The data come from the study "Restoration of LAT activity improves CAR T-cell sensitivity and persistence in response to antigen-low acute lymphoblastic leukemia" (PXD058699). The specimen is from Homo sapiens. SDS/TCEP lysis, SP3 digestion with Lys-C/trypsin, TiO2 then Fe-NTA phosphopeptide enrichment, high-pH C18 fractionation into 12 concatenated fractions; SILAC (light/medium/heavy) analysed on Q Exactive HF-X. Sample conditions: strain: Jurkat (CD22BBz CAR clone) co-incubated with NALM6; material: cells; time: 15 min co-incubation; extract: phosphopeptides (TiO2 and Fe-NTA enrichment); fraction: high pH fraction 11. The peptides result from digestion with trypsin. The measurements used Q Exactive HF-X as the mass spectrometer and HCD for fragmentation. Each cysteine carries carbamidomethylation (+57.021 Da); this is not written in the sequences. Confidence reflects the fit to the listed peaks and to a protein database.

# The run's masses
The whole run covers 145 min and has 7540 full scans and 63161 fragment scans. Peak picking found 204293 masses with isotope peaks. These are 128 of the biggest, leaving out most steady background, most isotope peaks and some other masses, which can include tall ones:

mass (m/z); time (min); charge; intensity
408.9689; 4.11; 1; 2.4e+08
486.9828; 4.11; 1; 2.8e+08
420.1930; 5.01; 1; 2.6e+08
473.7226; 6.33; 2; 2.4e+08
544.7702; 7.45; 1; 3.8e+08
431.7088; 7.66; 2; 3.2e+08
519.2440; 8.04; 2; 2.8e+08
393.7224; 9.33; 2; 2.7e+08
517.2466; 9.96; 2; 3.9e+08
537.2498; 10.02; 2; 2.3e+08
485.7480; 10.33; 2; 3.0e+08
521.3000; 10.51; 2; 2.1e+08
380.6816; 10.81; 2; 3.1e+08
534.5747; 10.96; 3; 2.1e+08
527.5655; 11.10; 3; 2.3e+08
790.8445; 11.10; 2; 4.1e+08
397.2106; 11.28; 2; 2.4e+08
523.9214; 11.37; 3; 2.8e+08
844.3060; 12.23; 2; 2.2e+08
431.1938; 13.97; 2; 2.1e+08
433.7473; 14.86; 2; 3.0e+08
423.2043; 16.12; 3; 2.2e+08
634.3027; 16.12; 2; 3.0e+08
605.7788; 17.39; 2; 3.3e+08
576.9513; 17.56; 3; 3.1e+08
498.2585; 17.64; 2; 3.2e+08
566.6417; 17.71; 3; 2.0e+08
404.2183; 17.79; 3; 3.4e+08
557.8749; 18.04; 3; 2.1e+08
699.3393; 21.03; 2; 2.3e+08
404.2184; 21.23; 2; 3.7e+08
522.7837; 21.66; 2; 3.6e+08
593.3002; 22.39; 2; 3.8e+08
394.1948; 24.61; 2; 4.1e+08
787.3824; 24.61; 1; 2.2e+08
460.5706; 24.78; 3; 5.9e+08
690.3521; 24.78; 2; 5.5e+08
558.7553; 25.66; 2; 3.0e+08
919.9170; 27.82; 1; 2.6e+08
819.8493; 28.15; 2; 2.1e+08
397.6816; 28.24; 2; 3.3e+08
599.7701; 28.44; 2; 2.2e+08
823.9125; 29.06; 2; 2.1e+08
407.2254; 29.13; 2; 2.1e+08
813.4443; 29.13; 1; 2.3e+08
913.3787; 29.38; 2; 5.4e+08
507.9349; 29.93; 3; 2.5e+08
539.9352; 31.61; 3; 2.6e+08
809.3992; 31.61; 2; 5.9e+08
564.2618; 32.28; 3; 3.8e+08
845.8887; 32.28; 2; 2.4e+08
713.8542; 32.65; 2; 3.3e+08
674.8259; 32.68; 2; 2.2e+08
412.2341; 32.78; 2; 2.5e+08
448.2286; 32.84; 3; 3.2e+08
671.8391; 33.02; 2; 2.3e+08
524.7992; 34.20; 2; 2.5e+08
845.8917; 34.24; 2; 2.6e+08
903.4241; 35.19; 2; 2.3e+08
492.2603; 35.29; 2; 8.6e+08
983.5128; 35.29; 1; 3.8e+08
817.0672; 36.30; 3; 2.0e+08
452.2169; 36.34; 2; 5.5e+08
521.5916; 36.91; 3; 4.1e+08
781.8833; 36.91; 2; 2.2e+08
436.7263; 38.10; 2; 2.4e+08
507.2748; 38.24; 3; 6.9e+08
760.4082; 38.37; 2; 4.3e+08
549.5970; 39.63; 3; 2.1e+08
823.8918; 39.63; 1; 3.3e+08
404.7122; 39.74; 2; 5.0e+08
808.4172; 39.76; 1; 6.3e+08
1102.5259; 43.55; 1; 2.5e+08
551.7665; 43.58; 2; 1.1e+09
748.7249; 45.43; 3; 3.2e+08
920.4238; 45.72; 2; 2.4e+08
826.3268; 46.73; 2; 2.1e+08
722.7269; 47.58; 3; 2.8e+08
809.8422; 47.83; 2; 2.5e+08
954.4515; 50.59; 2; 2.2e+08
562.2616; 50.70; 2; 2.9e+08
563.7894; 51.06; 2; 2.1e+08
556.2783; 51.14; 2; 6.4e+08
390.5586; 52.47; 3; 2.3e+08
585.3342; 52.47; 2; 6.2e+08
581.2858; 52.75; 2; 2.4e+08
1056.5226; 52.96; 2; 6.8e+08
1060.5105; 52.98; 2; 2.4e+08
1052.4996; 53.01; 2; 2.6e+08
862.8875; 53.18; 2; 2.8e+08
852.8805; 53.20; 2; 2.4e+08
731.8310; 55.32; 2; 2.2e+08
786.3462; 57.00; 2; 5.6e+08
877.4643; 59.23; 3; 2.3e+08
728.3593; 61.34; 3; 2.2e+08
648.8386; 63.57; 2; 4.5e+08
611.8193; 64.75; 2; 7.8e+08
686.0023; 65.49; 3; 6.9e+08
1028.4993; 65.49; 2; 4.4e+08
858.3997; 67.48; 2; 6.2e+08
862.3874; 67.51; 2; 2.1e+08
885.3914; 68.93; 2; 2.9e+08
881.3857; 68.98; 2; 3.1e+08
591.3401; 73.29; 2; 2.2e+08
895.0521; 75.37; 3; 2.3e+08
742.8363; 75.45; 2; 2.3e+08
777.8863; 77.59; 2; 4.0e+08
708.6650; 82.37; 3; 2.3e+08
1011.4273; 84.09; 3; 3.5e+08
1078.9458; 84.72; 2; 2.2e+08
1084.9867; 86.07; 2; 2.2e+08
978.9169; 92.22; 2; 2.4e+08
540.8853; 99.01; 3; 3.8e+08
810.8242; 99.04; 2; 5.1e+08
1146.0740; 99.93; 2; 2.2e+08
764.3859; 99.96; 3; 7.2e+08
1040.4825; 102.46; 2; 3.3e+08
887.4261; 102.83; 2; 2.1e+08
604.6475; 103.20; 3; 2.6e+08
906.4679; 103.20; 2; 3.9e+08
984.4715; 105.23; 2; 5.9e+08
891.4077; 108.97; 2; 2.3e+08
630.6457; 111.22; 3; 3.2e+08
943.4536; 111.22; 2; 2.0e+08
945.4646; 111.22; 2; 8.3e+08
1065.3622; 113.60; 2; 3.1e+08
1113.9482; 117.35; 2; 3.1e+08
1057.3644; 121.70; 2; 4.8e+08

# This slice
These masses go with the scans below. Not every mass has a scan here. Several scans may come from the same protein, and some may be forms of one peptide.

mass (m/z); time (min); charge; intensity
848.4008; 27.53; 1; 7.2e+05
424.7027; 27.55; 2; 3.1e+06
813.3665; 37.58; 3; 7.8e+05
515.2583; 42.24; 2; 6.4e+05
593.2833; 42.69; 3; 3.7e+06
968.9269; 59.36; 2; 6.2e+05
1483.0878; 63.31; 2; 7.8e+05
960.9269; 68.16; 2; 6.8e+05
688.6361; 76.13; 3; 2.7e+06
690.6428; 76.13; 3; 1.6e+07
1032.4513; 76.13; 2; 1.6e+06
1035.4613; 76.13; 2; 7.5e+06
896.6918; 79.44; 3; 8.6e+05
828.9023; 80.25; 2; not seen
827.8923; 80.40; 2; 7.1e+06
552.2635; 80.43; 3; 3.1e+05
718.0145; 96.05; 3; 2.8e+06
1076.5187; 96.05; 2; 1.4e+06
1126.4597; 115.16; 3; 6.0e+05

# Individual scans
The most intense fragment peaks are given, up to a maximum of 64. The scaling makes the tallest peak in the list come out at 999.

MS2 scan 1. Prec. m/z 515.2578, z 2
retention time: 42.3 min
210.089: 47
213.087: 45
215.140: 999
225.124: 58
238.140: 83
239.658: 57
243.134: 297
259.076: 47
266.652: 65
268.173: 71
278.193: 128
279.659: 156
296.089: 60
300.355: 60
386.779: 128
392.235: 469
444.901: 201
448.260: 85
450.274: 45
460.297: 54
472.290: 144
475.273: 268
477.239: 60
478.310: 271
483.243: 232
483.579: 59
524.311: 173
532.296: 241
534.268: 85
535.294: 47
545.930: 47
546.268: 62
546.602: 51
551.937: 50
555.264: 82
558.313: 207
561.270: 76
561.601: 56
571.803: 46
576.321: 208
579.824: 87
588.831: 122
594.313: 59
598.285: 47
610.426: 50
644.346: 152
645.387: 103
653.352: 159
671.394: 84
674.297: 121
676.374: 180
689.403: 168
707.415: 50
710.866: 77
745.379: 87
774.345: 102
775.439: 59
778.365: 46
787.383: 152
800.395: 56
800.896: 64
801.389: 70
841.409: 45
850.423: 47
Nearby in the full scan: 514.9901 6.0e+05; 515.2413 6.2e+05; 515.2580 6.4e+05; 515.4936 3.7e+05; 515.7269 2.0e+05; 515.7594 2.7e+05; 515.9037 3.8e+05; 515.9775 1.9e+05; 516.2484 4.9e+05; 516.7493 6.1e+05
Likeliest peptide: EILTT[Phospho]PNR[Label:13C(6)]
Confidence: low, 40%
Also possible: none
Source protein: Maternal embryonic leucine zipper kinase (MELK, Q14680), if the peptide is right
Peak assignments:
ion	m/z
a2	215.140
b2-H2O	225.124
y4-H3PO4++	238.140
b2	243.134
y3	392.235
y4-H3PO4	475.273
y5-H3PO4	576.321
y5	674.297
y6-H3PO4	689.403
y6	787.383

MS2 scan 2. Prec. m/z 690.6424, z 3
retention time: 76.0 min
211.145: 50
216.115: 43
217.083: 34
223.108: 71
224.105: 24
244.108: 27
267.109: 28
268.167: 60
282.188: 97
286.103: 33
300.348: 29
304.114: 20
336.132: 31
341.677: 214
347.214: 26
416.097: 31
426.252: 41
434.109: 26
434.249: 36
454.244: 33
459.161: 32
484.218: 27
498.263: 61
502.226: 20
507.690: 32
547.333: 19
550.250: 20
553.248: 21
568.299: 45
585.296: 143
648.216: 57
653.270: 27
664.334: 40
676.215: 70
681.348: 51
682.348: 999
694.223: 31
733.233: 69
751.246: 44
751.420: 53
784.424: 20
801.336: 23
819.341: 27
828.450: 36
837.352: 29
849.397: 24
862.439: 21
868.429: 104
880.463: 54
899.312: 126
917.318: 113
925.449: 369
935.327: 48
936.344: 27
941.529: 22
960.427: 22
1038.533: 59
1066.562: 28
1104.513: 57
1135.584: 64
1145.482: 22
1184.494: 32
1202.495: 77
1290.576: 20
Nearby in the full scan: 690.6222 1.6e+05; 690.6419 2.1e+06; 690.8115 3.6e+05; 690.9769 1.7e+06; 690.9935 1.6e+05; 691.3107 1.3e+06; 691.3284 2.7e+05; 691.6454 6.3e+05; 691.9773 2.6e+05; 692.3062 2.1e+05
Likeliest peptide: EHS[Phospho]PYGPSPLGWPSSETR[Label:13C(6)]
Confidence: high, 99%
Also possible: none
Source protein: Melanoma inhibitory activity protein 2 (MIA2, Q96PC5)
Peak assignments:
ion	m/z
internal PL	211.145
internal GW-CO	216.115
internal SE	217.083
internal GW	244.108
b2	267.109
internal PLG	268.167
y2	282.188
internal SSE-H2O	286.103
internal SSE	304.114
b3-H3PO4	336.132
y6++	341.677
b3-H2O	416.097
b3	434.109
internal PLGW	454.244
b8-H2O++	459.161
y4	498.263
b9-H2O++	507.690
y10++	568.299
y5	585.296
b6-H3PO4	653.270
y6-H2O	664.334
b5-H2O	676.215
y6	682.348
b5	694.223
b6-H2O	733.233
b6	751.246
b8-H3PO4	837.352
y7	868.429
b8-H2O	917.318
y8	925.449
b8	935.327
y9	1038.533
b11-H3PO4	1104.513
y10	1135.584
b11	1202.495

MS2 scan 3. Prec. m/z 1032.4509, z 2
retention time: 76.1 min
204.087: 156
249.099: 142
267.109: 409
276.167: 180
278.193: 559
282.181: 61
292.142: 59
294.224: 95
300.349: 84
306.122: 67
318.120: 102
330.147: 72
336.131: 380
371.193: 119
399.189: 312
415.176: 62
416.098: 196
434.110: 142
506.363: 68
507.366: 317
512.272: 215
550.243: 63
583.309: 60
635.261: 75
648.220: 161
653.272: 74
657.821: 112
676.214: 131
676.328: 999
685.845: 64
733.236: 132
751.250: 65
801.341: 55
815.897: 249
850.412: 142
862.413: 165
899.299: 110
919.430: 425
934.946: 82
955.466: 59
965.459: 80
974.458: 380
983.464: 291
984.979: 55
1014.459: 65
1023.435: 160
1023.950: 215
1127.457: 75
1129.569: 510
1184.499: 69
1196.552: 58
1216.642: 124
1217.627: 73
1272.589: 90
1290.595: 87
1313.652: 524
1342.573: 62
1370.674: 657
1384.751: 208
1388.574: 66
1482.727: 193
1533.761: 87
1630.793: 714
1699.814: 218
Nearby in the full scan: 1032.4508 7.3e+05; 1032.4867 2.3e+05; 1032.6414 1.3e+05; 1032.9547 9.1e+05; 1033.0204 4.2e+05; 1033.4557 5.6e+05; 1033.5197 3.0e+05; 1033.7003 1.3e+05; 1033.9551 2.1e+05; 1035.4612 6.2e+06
Against scan 2, this peptide measures about 6.02 Da lighter. Recurring here: scan 2's b2, b3 and b6. Shifted by that mass: that scan's y2 to 276.167, y6 to 676.328, y7 to 862.413, y8 to 919.430, y10 to 1129.569.
Likeliest peptide: EHS[Phospho]PYGPSPLGWPSSETR
Confidence: high, 99%
Also possible: none
Source protein: Melanoma inhibitory activity protein 2 (MIA2, Q96PC5)
Peak assignments:
ion	m/z
b2-H2O	249.099
b2	267.109
y2	276.167
b3-H3PO4	336.131
b3-H2O	416.098
b3	434.110
b6-H3PO4	653.272
b5-H2O	676.214
y6	676.328
y13++	685.845
b6-H2O	733.236
b6	751.250
y15++	815.897
y16-H3PO4++	850.412
y7	862.413
y8	919.430
parent-H3PO4++	983.464
parent-H2O++	1023.435
parent-NH3++	1023.950
b10-H2O	1127.457
y10	1129.569
b11-H2O	1184.499
b12-H3PO4	1290.595
y12	1313.652
y13	1370.674
b12	1388.574
y15	1630.793
y16-H3PO4	1699.814

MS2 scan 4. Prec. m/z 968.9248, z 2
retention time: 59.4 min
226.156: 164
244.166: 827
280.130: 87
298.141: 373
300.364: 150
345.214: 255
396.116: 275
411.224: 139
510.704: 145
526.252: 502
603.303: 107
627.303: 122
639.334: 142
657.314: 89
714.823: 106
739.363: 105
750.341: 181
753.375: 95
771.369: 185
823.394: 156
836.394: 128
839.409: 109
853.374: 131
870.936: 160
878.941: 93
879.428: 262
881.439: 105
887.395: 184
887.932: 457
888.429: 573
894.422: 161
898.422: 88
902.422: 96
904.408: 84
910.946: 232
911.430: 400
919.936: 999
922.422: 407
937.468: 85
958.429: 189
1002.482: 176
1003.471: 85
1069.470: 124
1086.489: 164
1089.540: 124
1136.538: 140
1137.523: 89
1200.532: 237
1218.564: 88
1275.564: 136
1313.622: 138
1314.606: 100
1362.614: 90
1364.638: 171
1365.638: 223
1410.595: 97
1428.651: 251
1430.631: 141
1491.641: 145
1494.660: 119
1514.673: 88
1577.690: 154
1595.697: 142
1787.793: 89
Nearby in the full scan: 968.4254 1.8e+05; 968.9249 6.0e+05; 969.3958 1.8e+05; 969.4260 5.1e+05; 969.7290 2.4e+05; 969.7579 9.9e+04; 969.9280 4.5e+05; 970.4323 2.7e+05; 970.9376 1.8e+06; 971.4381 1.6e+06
Likeliest peptide: S[Phospho]VELDLNQAHM[Oxidation]EETPK
Confidence: high, 99%
Also possible: none
Source protein: Maternal embryonic leucine zipper kinase (MELK, Q14680)
Peak assignments:
ion	m/z
y2-H2O	226.156
y2	244.166
b3-H3PO4	298.141
y3	345.214
b3	396.116
b4-H3PO4	411.224
b5-H3PO4	526.252
y5	603.303
b6-H3PO4	639.334
y11++	657.314
y12++	714.823
y6	750.341
b7-H3PO4	753.375
y13++	771.369
y7-CH4SO	823.394
b8-H3PO4	881.439
y7	887.395
parent-H3PO4++	919.936
y8	958.429
y9-NH3	1069.470
y9	1086.489
b10-H3PO4	1089.540
y10-CH4SO	1136.538
y10	1200.532
y11	1313.622
y12	1428.651
b13-H3PO4	1494.660
b14-H3PO4	1595.697

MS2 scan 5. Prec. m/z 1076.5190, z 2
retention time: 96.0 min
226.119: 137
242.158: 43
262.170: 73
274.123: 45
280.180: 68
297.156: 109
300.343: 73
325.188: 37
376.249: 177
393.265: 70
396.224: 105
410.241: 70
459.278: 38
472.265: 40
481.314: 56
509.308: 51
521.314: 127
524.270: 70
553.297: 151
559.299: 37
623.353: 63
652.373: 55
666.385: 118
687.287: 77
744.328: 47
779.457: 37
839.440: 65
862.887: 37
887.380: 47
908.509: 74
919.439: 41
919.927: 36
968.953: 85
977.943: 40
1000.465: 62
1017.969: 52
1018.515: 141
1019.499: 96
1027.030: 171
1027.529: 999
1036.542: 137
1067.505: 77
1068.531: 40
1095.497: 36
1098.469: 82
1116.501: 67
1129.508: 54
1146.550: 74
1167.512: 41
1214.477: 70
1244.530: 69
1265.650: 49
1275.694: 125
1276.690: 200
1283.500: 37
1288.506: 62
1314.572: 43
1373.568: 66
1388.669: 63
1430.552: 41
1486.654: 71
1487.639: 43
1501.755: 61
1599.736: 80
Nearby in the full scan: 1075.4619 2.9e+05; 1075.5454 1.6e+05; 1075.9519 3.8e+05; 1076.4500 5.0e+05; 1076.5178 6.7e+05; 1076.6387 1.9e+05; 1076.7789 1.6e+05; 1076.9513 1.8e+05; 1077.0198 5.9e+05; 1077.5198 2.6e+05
Likeliest peptide: LNR[Label:13C(6)]S[Phospho]NSELEDEILCLEK[Label:2H(4)]
Confidence: medium, 75%
Also possible: LNR[Label:13C(6)]SNS[Phospho]ELEDEILCLEK[Label:2H(4)] (very low, 20%)
Source protein: Melanoma inhibitory activity protein 2 (MIA2, Q96PC5) (or a close relative)
Peak assignments (top candidate):
ion	m/z
y2-H2O	262.170
internal LC	274.123
y2	280.180
y3	393.265
b4-H3PO4	459.278
y4	553.297
y5	666.385
b11++	687.287
y6	779.457
b7	887.380
y7	908.509
b8	1000.465
parent-H3PO4++	1027.529
parent-H2O++	1067.505
b9	1129.508
b10-H3PO4	1146.550
b10	1244.530
y10	1265.650
b11	1373.568
b12-H3PO4	1388.669
b12	1486.654
b13-H3PO4	1501.755
b13	1599.736

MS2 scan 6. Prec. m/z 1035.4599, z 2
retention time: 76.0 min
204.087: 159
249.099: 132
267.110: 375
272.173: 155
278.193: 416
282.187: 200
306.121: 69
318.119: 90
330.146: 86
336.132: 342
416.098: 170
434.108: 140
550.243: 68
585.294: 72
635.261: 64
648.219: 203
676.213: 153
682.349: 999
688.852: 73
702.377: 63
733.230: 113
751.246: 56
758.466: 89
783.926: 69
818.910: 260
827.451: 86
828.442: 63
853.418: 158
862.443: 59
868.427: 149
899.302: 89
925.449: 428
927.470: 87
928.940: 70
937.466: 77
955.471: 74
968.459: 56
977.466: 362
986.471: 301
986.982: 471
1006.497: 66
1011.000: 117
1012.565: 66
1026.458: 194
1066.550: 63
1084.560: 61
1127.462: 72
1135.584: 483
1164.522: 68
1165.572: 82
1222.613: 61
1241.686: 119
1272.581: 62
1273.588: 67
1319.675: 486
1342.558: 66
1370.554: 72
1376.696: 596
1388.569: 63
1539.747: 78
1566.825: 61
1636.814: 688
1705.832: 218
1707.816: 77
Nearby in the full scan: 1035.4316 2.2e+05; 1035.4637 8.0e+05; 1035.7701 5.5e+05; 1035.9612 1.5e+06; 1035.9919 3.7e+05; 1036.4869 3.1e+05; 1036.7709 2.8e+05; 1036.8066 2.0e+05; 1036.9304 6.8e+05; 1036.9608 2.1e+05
Same neutral mass as scan 2, in a different charge state and at about the same time. Shared peaks include scan 2's b3, b6, y2, y5, y6, y7, y8 and y10.
Likeliest peptide: EHS[Phospho]PYGPSPLGWPSSETR[Label:13C(6)]
Confidence: high, 99%
Also possible: none
Source protein: Melanoma inhibitory activity protein 2 (MIA2, Q96PC5)
Peak assignments:
ion	m/z
b2-H2O	249.099
b2	267.110
y2	282.187
b3-H3PO4	336.132
b3-H2O	416.098
b3	434.108
y5	585.294
b5-H2O	676.213
y6	682.349
y13++	688.852
b6-H2O	733.230
b6	751.246
y15++	818.910
y16-H3PO4++	853.418
y7	868.427
y8	925.449
parent-H3PO4++	986.471
parent-H2O++	1026.458
b10-H2O	1127.462
y10	1135.584
y11	1222.613
y12	1319.675
b12-H2O	1370.554
y13	1376.696
b12	1388.569
y14	1539.747
y15	1636.814
y16-H3PO4	1705.832

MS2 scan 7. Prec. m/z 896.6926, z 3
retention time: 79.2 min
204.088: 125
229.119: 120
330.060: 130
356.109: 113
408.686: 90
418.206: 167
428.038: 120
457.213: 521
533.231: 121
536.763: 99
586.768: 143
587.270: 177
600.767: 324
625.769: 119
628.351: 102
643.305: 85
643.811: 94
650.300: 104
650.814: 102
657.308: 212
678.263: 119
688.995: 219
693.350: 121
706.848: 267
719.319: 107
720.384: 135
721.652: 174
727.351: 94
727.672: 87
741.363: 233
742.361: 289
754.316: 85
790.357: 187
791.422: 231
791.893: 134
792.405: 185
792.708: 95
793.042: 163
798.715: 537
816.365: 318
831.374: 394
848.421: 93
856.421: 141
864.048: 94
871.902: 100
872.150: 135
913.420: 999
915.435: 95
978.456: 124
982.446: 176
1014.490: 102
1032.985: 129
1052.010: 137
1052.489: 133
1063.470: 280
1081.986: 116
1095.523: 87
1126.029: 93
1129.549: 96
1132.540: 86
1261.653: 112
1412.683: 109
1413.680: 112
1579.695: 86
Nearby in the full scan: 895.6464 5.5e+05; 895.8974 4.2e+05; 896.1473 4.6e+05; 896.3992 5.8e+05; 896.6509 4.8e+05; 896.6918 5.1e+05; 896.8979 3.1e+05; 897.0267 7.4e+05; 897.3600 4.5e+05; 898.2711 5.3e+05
Likeliest peptide: LTDPHRAPS[Phospho]DTGS[Phospho]LS[Phospho]PPWDQDR
Confidence: low, 60%
Also possible: LTDPHRAPS[Phospho]DT[Phospho]GSLS[Phospho]PPWDQDR (very low, 25%)
Source protein: Melanoma inhibitory activity protein 2 (MIA2, Q96PC5)
Peak assignments (top candidate):
ion	m/z
y6++	408.686
y3	418.206
y7++	457.213
y4	533.231
b10-H3PO4++	536.763
y5	719.319
b6	720.384
b7	791.422
y6	816.365
y7	913.420
y8-H3PO4	982.446
y9-H3PO4	1095.523

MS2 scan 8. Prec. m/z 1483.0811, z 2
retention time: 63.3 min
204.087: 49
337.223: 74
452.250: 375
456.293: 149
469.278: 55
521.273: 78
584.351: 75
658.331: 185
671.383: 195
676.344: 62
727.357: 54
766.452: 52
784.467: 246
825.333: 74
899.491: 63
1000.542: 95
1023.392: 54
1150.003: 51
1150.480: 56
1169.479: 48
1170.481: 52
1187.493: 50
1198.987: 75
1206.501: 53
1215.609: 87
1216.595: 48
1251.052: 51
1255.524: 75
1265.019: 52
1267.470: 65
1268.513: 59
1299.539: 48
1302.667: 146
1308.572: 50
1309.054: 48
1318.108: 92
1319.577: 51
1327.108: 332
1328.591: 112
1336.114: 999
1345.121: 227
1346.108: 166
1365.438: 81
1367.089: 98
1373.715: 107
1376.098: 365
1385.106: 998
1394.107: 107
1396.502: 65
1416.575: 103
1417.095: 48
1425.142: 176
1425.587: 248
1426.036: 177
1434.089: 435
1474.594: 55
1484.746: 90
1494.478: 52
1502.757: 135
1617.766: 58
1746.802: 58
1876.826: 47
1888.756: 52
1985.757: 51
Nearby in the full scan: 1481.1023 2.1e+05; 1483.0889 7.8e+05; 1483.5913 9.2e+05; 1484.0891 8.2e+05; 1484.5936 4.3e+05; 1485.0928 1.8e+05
Likeliest peptide: no confident match

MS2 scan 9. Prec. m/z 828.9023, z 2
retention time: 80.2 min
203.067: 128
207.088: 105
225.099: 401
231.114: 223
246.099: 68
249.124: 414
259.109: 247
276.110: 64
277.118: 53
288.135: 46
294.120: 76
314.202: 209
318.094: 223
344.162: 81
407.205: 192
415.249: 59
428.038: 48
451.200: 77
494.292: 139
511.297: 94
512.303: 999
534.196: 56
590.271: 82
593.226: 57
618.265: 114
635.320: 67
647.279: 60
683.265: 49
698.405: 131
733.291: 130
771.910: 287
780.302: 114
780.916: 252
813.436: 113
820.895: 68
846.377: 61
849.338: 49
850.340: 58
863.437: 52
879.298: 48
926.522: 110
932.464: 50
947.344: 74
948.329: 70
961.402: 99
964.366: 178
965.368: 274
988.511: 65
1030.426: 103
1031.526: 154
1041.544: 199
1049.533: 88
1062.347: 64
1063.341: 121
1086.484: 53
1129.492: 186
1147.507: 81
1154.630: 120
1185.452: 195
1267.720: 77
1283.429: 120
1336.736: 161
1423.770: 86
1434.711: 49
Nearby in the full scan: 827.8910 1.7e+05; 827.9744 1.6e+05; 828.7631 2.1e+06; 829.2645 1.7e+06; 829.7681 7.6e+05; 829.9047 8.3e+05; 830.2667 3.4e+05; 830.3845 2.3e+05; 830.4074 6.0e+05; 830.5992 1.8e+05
Likeliest peptide: HSS[Phospho]LIDIDSVPTYK at M+2
Confidence: fairly high, 85%
Also possible: none
Source protein: RAS guanyl-releasing protein 2 (RASGRP2, Q7LDG7)
Peak assignments:
ion	m/z
b2-H2O	207.088
b2	225.099
b3-H3PO4	294.120
b4-H3PO4	407.205
a5	590.271
b5	618.265
b6-H3PO4	635.320
b6	733.291
b7	846.377
b8-H3PO4	863.437
b8	961.402
b9-H2O	1030.426
b10-H3PO4	1049.533
b10-H2O	1129.492
b10	1147.507

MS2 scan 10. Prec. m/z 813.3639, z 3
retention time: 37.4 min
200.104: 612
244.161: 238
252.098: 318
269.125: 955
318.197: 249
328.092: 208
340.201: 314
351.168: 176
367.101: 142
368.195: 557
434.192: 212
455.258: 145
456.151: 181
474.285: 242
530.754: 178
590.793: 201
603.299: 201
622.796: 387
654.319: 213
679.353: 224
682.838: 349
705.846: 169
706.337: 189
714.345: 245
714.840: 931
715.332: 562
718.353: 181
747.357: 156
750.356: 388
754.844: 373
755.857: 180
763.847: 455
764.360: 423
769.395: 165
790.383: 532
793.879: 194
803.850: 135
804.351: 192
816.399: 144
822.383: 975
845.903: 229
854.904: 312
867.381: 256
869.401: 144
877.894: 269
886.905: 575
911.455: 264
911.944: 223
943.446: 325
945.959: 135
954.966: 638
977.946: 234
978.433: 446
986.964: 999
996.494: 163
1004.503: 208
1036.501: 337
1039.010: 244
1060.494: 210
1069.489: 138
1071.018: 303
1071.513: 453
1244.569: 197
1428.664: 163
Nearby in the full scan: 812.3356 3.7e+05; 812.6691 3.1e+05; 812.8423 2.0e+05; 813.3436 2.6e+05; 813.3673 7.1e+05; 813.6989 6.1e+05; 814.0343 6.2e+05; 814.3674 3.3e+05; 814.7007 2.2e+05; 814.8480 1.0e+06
Likeliest peptide: AQS[Phospho]VSLEGSAPSPSPM[Oxidation]HSHHHR[Label:13C(6)]
Confidence: high, 99%
Also possible: none
Source protein: RAS guanyl-releasing protein 2 (RASGRP2, Q7LDG7)
Peak assignments:
ion	m/z
b2	200.104
b3-H3PO4	269.125
y2	318.197
b3	367.101
b4-H3PO4	368.195
y3	455.258
y8++	530.754
y10-CH4SO++	590.793
y10++	622.796
y5	679.353
y12-CH4SO++	682.838
y12++	714.840
y13-CH4SO++	718.353
y13++	750.356
y15-CH4SO++	790.383
y14++	793.879
y6	816.399
y15++	822.383
y16-CH4SO++	854.904
y16-H2O++	877.894
y16++	886.905
y17++	943.446
y18-CH4SO++	954.966
y18-H2O++	977.946
y18++	986.964
y8-CH4SO	996.494
y19-CH4SO++	1004.503
y19++	1036.501
y8	1060.494
y20-H3PO4++	1071.018
y20-H3PO4++ 13C	1071.513
y10	1244.569
y12	1428.664

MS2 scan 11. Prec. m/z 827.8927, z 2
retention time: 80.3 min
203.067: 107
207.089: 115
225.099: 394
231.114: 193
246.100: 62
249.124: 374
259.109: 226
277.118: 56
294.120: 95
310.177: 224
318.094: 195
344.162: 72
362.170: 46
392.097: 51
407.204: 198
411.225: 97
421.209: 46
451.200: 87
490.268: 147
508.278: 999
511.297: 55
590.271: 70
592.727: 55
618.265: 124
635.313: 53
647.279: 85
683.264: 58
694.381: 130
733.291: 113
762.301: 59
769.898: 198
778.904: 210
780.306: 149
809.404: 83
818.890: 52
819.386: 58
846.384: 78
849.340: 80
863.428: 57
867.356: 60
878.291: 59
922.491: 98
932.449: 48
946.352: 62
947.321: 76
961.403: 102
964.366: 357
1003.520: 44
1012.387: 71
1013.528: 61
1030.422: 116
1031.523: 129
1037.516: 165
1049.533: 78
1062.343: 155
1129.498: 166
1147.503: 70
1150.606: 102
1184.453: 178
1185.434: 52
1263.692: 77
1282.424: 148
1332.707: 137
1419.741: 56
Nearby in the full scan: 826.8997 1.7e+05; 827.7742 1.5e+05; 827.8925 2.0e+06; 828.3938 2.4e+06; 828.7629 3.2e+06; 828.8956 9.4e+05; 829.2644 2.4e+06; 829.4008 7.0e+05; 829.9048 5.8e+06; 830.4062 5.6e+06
Likeliest peptide: HSS[Phospho]LIDIDSVPTYK
Confidence: high, 98%
Also possible: none
Source protein: RAS guanyl-releasing protein 2 (RASGRP2, Q7LDG7)
Peak assignments:
ion	m/z
internal DS	203.067
b2-H2O	207.089
b2	225.099
b3-H3PO4	294.120
y2	310.177
internal PTY-H2O	344.162
internal PTY	362.170
b3	392.097
b4-H3PO4	407.204
y3	411.225
y4-H2O	490.268
y4	508.278
a5	590.271
b5	618.265
b6-H3PO4	635.313
y6	694.381
b6	733.291
parent-H3PO4++	778.904
y7	809.404
parent-H2O++	818.890
parent-NH3++	819.386
b7	846.384
b8-H3PO4	863.428
y8	922.491
b8	961.403
b9-H2O	1030.422
y9	1037.516
b10-H3PO4	1049.533
b10-H2O	1129.498
b10	1147.503
y10	1150.606
y11	1263.692
y12-H3PO4	1332.707
y13-H3PO4	1419.741

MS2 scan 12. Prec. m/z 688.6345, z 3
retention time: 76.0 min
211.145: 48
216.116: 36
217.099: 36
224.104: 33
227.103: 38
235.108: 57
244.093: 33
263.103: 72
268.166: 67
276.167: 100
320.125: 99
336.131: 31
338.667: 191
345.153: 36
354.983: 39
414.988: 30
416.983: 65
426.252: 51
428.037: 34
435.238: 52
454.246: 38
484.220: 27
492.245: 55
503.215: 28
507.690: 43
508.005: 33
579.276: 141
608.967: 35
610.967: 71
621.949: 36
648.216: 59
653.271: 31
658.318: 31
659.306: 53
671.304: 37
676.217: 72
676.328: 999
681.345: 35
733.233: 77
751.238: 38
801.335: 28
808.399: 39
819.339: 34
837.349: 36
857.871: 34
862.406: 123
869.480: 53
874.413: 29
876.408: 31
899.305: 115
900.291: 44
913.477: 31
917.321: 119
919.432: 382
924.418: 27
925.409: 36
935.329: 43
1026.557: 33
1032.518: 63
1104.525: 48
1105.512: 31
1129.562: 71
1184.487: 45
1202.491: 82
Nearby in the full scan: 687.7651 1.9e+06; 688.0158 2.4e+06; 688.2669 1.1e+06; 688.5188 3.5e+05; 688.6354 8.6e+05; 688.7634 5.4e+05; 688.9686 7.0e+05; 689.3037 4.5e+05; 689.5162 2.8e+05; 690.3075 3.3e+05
Same neutral mass as scan 3, in a different charge state and at about the same time. The peaks in common include scan 3's b6, y2, y6, y7, y8 and y10.
Likeliest peptide: EHS[Phospho]PYGPSPLGWPSSETR
Confidence: high, 99%
Also possible: none
Source protein: Melanoma inhibitory activity protein 2 (MIA2, Q96PC5)
Peak assignments:
ion	m/z
internal PL	211.145
b4-H3PO4++	217.099
internal PLG	268.166
y2	276.167
b3-H3PO4	336.131
y6++	338.667
internal PLGW	454.246
y4	492.245
b9-H2O++	507.690
y5	579.276
b6-H3PO4	653.271
y6-H2O	658.318
y6-NH3	659.306
b5-H2O	676.217
y6	676.328
b6-H2O	733.233
b6	751.238
b8-H3PO4	837.349
y7	862.406
b8-H2O	917.321
y8	919.432
b8	935.329
y9	1032.518
b11-H3PO4	1104.525
y10	1129.562
b11-H2O	1184.487
b11	1202.491

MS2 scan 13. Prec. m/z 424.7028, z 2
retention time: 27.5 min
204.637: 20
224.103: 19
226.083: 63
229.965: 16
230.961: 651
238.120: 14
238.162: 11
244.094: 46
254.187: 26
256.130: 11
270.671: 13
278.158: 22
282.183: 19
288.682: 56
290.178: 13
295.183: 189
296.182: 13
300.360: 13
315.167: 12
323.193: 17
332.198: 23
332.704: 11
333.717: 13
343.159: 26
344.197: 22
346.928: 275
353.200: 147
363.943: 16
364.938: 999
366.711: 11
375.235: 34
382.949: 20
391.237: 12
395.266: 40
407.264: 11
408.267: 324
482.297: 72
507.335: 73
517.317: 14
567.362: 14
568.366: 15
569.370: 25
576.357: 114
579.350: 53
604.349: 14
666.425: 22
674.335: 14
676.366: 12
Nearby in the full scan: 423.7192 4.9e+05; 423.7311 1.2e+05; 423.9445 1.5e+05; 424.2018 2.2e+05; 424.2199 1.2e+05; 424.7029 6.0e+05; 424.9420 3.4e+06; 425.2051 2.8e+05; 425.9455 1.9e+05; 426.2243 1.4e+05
Likeliest peptide: SSS[Phospho]VLGGR[Label:13C(6)]
Confidence: high, 98%
Also possible: none
Source protein: RAS guanyl-releasing protein 2 (RASGRP2, Q7LDG7)
Peak assignments:
ion	m/z
y4++	204.637
y2	238.162
b3-H3PO4	244.094
y3-NH3	278.158
y6-H3PO4++	288.682
y3	295.183
y7-H3PO4++	332.198
b4-H3PO4	343.159
y4-NH3	391.237
y4	408.267
y5	507.335
y6-H3PO4	576.357
y6	674.335

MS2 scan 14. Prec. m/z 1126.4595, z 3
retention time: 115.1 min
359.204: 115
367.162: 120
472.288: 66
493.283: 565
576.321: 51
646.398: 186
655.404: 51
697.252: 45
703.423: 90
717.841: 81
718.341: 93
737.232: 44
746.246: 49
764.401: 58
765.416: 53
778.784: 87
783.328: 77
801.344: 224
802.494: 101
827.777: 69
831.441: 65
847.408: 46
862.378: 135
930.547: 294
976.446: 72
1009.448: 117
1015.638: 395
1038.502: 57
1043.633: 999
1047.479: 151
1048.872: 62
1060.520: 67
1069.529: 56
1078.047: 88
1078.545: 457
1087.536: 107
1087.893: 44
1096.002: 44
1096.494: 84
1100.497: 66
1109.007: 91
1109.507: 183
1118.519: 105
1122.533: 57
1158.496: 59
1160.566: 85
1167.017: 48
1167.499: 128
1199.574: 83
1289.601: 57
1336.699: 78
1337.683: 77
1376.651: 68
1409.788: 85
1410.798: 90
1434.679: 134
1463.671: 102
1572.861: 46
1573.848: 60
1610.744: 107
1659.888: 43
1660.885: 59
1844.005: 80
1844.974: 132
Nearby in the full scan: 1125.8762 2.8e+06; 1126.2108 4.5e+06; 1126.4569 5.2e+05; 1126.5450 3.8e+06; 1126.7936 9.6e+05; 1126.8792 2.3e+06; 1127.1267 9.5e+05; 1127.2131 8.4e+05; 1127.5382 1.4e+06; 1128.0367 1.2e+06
Likeliest peptide: RTDS[Phospho]THS[Phospho]SNESEYIFSSEIAEMEDIPSR
Confidence: very low, 10%
Also possible: RTDSTHS[Phospho]S[Phospho]NESEYIFSSEIAEMEDIPSR (very low, 10%); RTDS[Phospho]THSS[Phospho]NESEYIFSSEIAEMEDIPSR (very low, 10%); RTDSTHS[Phospho]SNES[Phospho]EYIFSSEIAEMEDIPSR (very low, 10%)
Source protein: Unconventional myosin-Va (MYO5A, Q9Y4I1), if the peptide is right
Peak assignments (top candidate):
ion	m/z
y3	359.204
y4	472.288
b12-H3PO4++	697.252
b12-H2O++	737.232
b12++	746.246
b13-H3PO4++	778.784
b13++	827.777
y7	847.408
y8	976.446
y9	1047.479
y10	1160.566
y11	1289.601
y12	1376.651
y13	1463.671
y14	1610.744

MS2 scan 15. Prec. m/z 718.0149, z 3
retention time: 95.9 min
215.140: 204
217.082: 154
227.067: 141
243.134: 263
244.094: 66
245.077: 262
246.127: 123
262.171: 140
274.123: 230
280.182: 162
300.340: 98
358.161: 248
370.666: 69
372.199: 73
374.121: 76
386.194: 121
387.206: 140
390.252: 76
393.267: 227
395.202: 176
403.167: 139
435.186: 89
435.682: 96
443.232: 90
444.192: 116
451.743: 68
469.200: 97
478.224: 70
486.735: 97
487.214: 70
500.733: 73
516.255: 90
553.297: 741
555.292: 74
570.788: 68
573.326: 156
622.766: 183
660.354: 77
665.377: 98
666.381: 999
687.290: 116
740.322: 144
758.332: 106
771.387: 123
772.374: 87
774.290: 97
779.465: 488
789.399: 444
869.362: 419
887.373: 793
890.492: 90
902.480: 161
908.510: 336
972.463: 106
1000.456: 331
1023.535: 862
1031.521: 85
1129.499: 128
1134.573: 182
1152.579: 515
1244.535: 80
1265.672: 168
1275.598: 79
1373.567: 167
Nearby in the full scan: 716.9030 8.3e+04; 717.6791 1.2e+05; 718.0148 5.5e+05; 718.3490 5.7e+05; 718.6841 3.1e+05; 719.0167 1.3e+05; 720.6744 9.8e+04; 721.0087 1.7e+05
Likeliest peptide: LNR[Label:13C(6)]S[Phospho]NSELEDEILCLEK[Label:2H(4)]
Confidence: high, 98%
Also possible: none
Source protein: Melanoma inhibitory activity protein 2 (MIA2, Q96PC5) (or a close relative)
Peak assignments:
ion	m/z
internal EL-CO	215.140
internal SE	217.082
internal ED-H2O	227.067
internal EL	243.134
internal ED	245.077
internal LC-CO	246.127
y2-H2O	262.171
internal LC	274.123
y2	280.182
internal LED	358.161
b6-H2O++	370.666
internal EDE	374.121
internal ILC	387.206
y3	393.267
b7-H3PO4++	395.202
internal CLE	403.167
b7-H2O++	435.186
b7-NH3++	435.682
b7++	444.192
b8-H3PO4++	451.743
b8++	500.733
y4	553.297
b5-H3PO4	573.326
b10++	622.766
b6-H3PO4	660.354
y5	666.381
b11++	687.290
b6-H2O	740.322
b6	758.332
y6	779.465
b7-H3PO4	789.399
b7-H2O	869.362
b7	887.373
y7-H2O	890.492
b8-H3PO4	902.480
y7	908.510
a8	972.463
b8	1000.456
y8	1023.535
b9-H3PO4	1031.521
b9	1129.499
y9-H2O	1134.573
y9	1152.579
b10	1244.535
y10	1265.672
b11-H3PO4	1275.598
b11	1373.567

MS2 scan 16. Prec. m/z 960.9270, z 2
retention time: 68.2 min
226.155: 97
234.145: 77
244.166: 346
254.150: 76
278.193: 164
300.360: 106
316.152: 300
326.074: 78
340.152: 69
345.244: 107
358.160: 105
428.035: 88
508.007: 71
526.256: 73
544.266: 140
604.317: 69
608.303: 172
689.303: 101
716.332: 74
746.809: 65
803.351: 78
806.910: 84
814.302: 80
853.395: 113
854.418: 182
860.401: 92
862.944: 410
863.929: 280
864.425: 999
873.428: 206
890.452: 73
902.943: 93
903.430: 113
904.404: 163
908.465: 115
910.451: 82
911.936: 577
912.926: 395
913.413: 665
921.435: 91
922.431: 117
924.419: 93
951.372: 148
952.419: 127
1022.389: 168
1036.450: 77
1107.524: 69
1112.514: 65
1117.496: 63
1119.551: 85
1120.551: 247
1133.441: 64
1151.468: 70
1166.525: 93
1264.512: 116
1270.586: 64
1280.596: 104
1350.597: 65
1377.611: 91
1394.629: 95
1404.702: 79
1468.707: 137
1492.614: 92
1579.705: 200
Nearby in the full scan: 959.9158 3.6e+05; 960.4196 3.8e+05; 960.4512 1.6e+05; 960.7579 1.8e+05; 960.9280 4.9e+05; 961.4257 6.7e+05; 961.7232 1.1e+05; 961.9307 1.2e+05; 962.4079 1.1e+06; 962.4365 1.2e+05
Likeliest peptide: SVELDLNQAHMEET[Phospho]PK
Confidence: high, 99%
Also possible: none
Source protein: Maternal embryonic leucine zipper kinase (MELK, Q14680)
Peak assignments:
ion	m/z
y2-H2O	226.155
y2	244.166
b3	316.152
internal ELD-H2O	340.152
internal ELD	358.160
b5-H2O	526.256
b5	544.266
y11++	689.303
y6-H3PO4	716.332
y12++	746.809
y13++	803.351
y6	814.302
y7-H3PO4	853.395
parent-H3PO4++	911.936
y8-H3PO4	924.419
y7	951.372
parent-NH3++	952.419
y8	1022.389
b10	1107.524
y9-NH3	1133.441
y10-H3PO4	1166.525
y10	1264.512
b12-NH3	1350.597
y11	1377.611
y12-H3PO4	1394.629
y12	1492.614
b14-H3PO4	1579.705

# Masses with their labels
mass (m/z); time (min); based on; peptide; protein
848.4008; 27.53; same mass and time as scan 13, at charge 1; SSS[Phospho]VLGGR[Label:13C(6)]; RASGRP2
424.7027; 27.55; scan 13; SSS[Phospho]VLGGR[Label:13C(6)]; RASGRP2
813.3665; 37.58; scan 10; AQS[Phospho]VSLEGSAPSPSPM[Oxidation]HSHHHR[Label:13C(6)]; RASGRP2
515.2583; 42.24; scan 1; EILTT[Phospho]PNR[Label:13C(6)] (only a guess); MELK, if the peptide is right
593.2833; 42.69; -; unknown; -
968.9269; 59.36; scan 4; S[Phospho]VELDLNQAHM[Oxidation]EETPK; MELK
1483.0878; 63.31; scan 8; unknown; -
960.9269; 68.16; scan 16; SVELDLNQAHMEET[Phospho]PK; MELK
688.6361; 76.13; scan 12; EHS[Phospho]PYGPSPLGWPSSETR; MIA2
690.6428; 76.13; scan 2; EHS[Phospho]PYGPSPLGWPSSETR[Label:13C(6)]; MIA2
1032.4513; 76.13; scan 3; EHS[Phospho]PYGPSPLGWPSSETR; MIA2
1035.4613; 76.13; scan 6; EHS[Phospho]PYGPSPLGWPSSETR[Label:13C(6)]; MIA2
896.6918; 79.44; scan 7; LTDPHRAPS[Phospho]DTGS[Phospho]LS[Phospho]PPWDQDR (site uncertain); MIA2
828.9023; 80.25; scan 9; HSS[Phospho]LIDIDSVPTYK at M+2; RASGRP2
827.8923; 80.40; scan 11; HSS[Phospho]LIDIDSVPTYK; RASGRP2
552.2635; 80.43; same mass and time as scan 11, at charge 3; HSS[Phospho]LIDIDSVPTYK; RASGRP2
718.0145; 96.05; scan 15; LNR[Label:13C(6)]S[Phospho]NSELEDEILCLEK[Label:2H(4)]; MIA2 (or a close relative)
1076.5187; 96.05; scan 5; LNR[Label:13C(6)]S[Phospho]NSELEDEILCLEK[Label:2H(4)] (site uncertain); MIA2 (or a close relative)
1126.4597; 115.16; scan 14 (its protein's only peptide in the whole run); RTDS[Phospho]THS[Phospho]SNESEYIFSSEIAEMEDIPSR (only a guess); MYO5A, if the peptide is right (rests on one peptide)

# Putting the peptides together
- Scans 2, 3, 5, 6, 7, 12 and 15: 3 peptides of Melanoma inhibitory activity protein 2 (MIA2, Q96PC5). These scans cover residues 742-758, 1123-1140 and 1190-1211 of its 1412 residues. 1 of the peptides could also come from a close relative.
- Scans 9, 10, 11 and 13: 3 peptides of RAS guanyl-releasing protein 2 (RASGRP2, Q7LDG7). These scans cover residues 115-128, 487-494 and 552-573 of its 609 residues.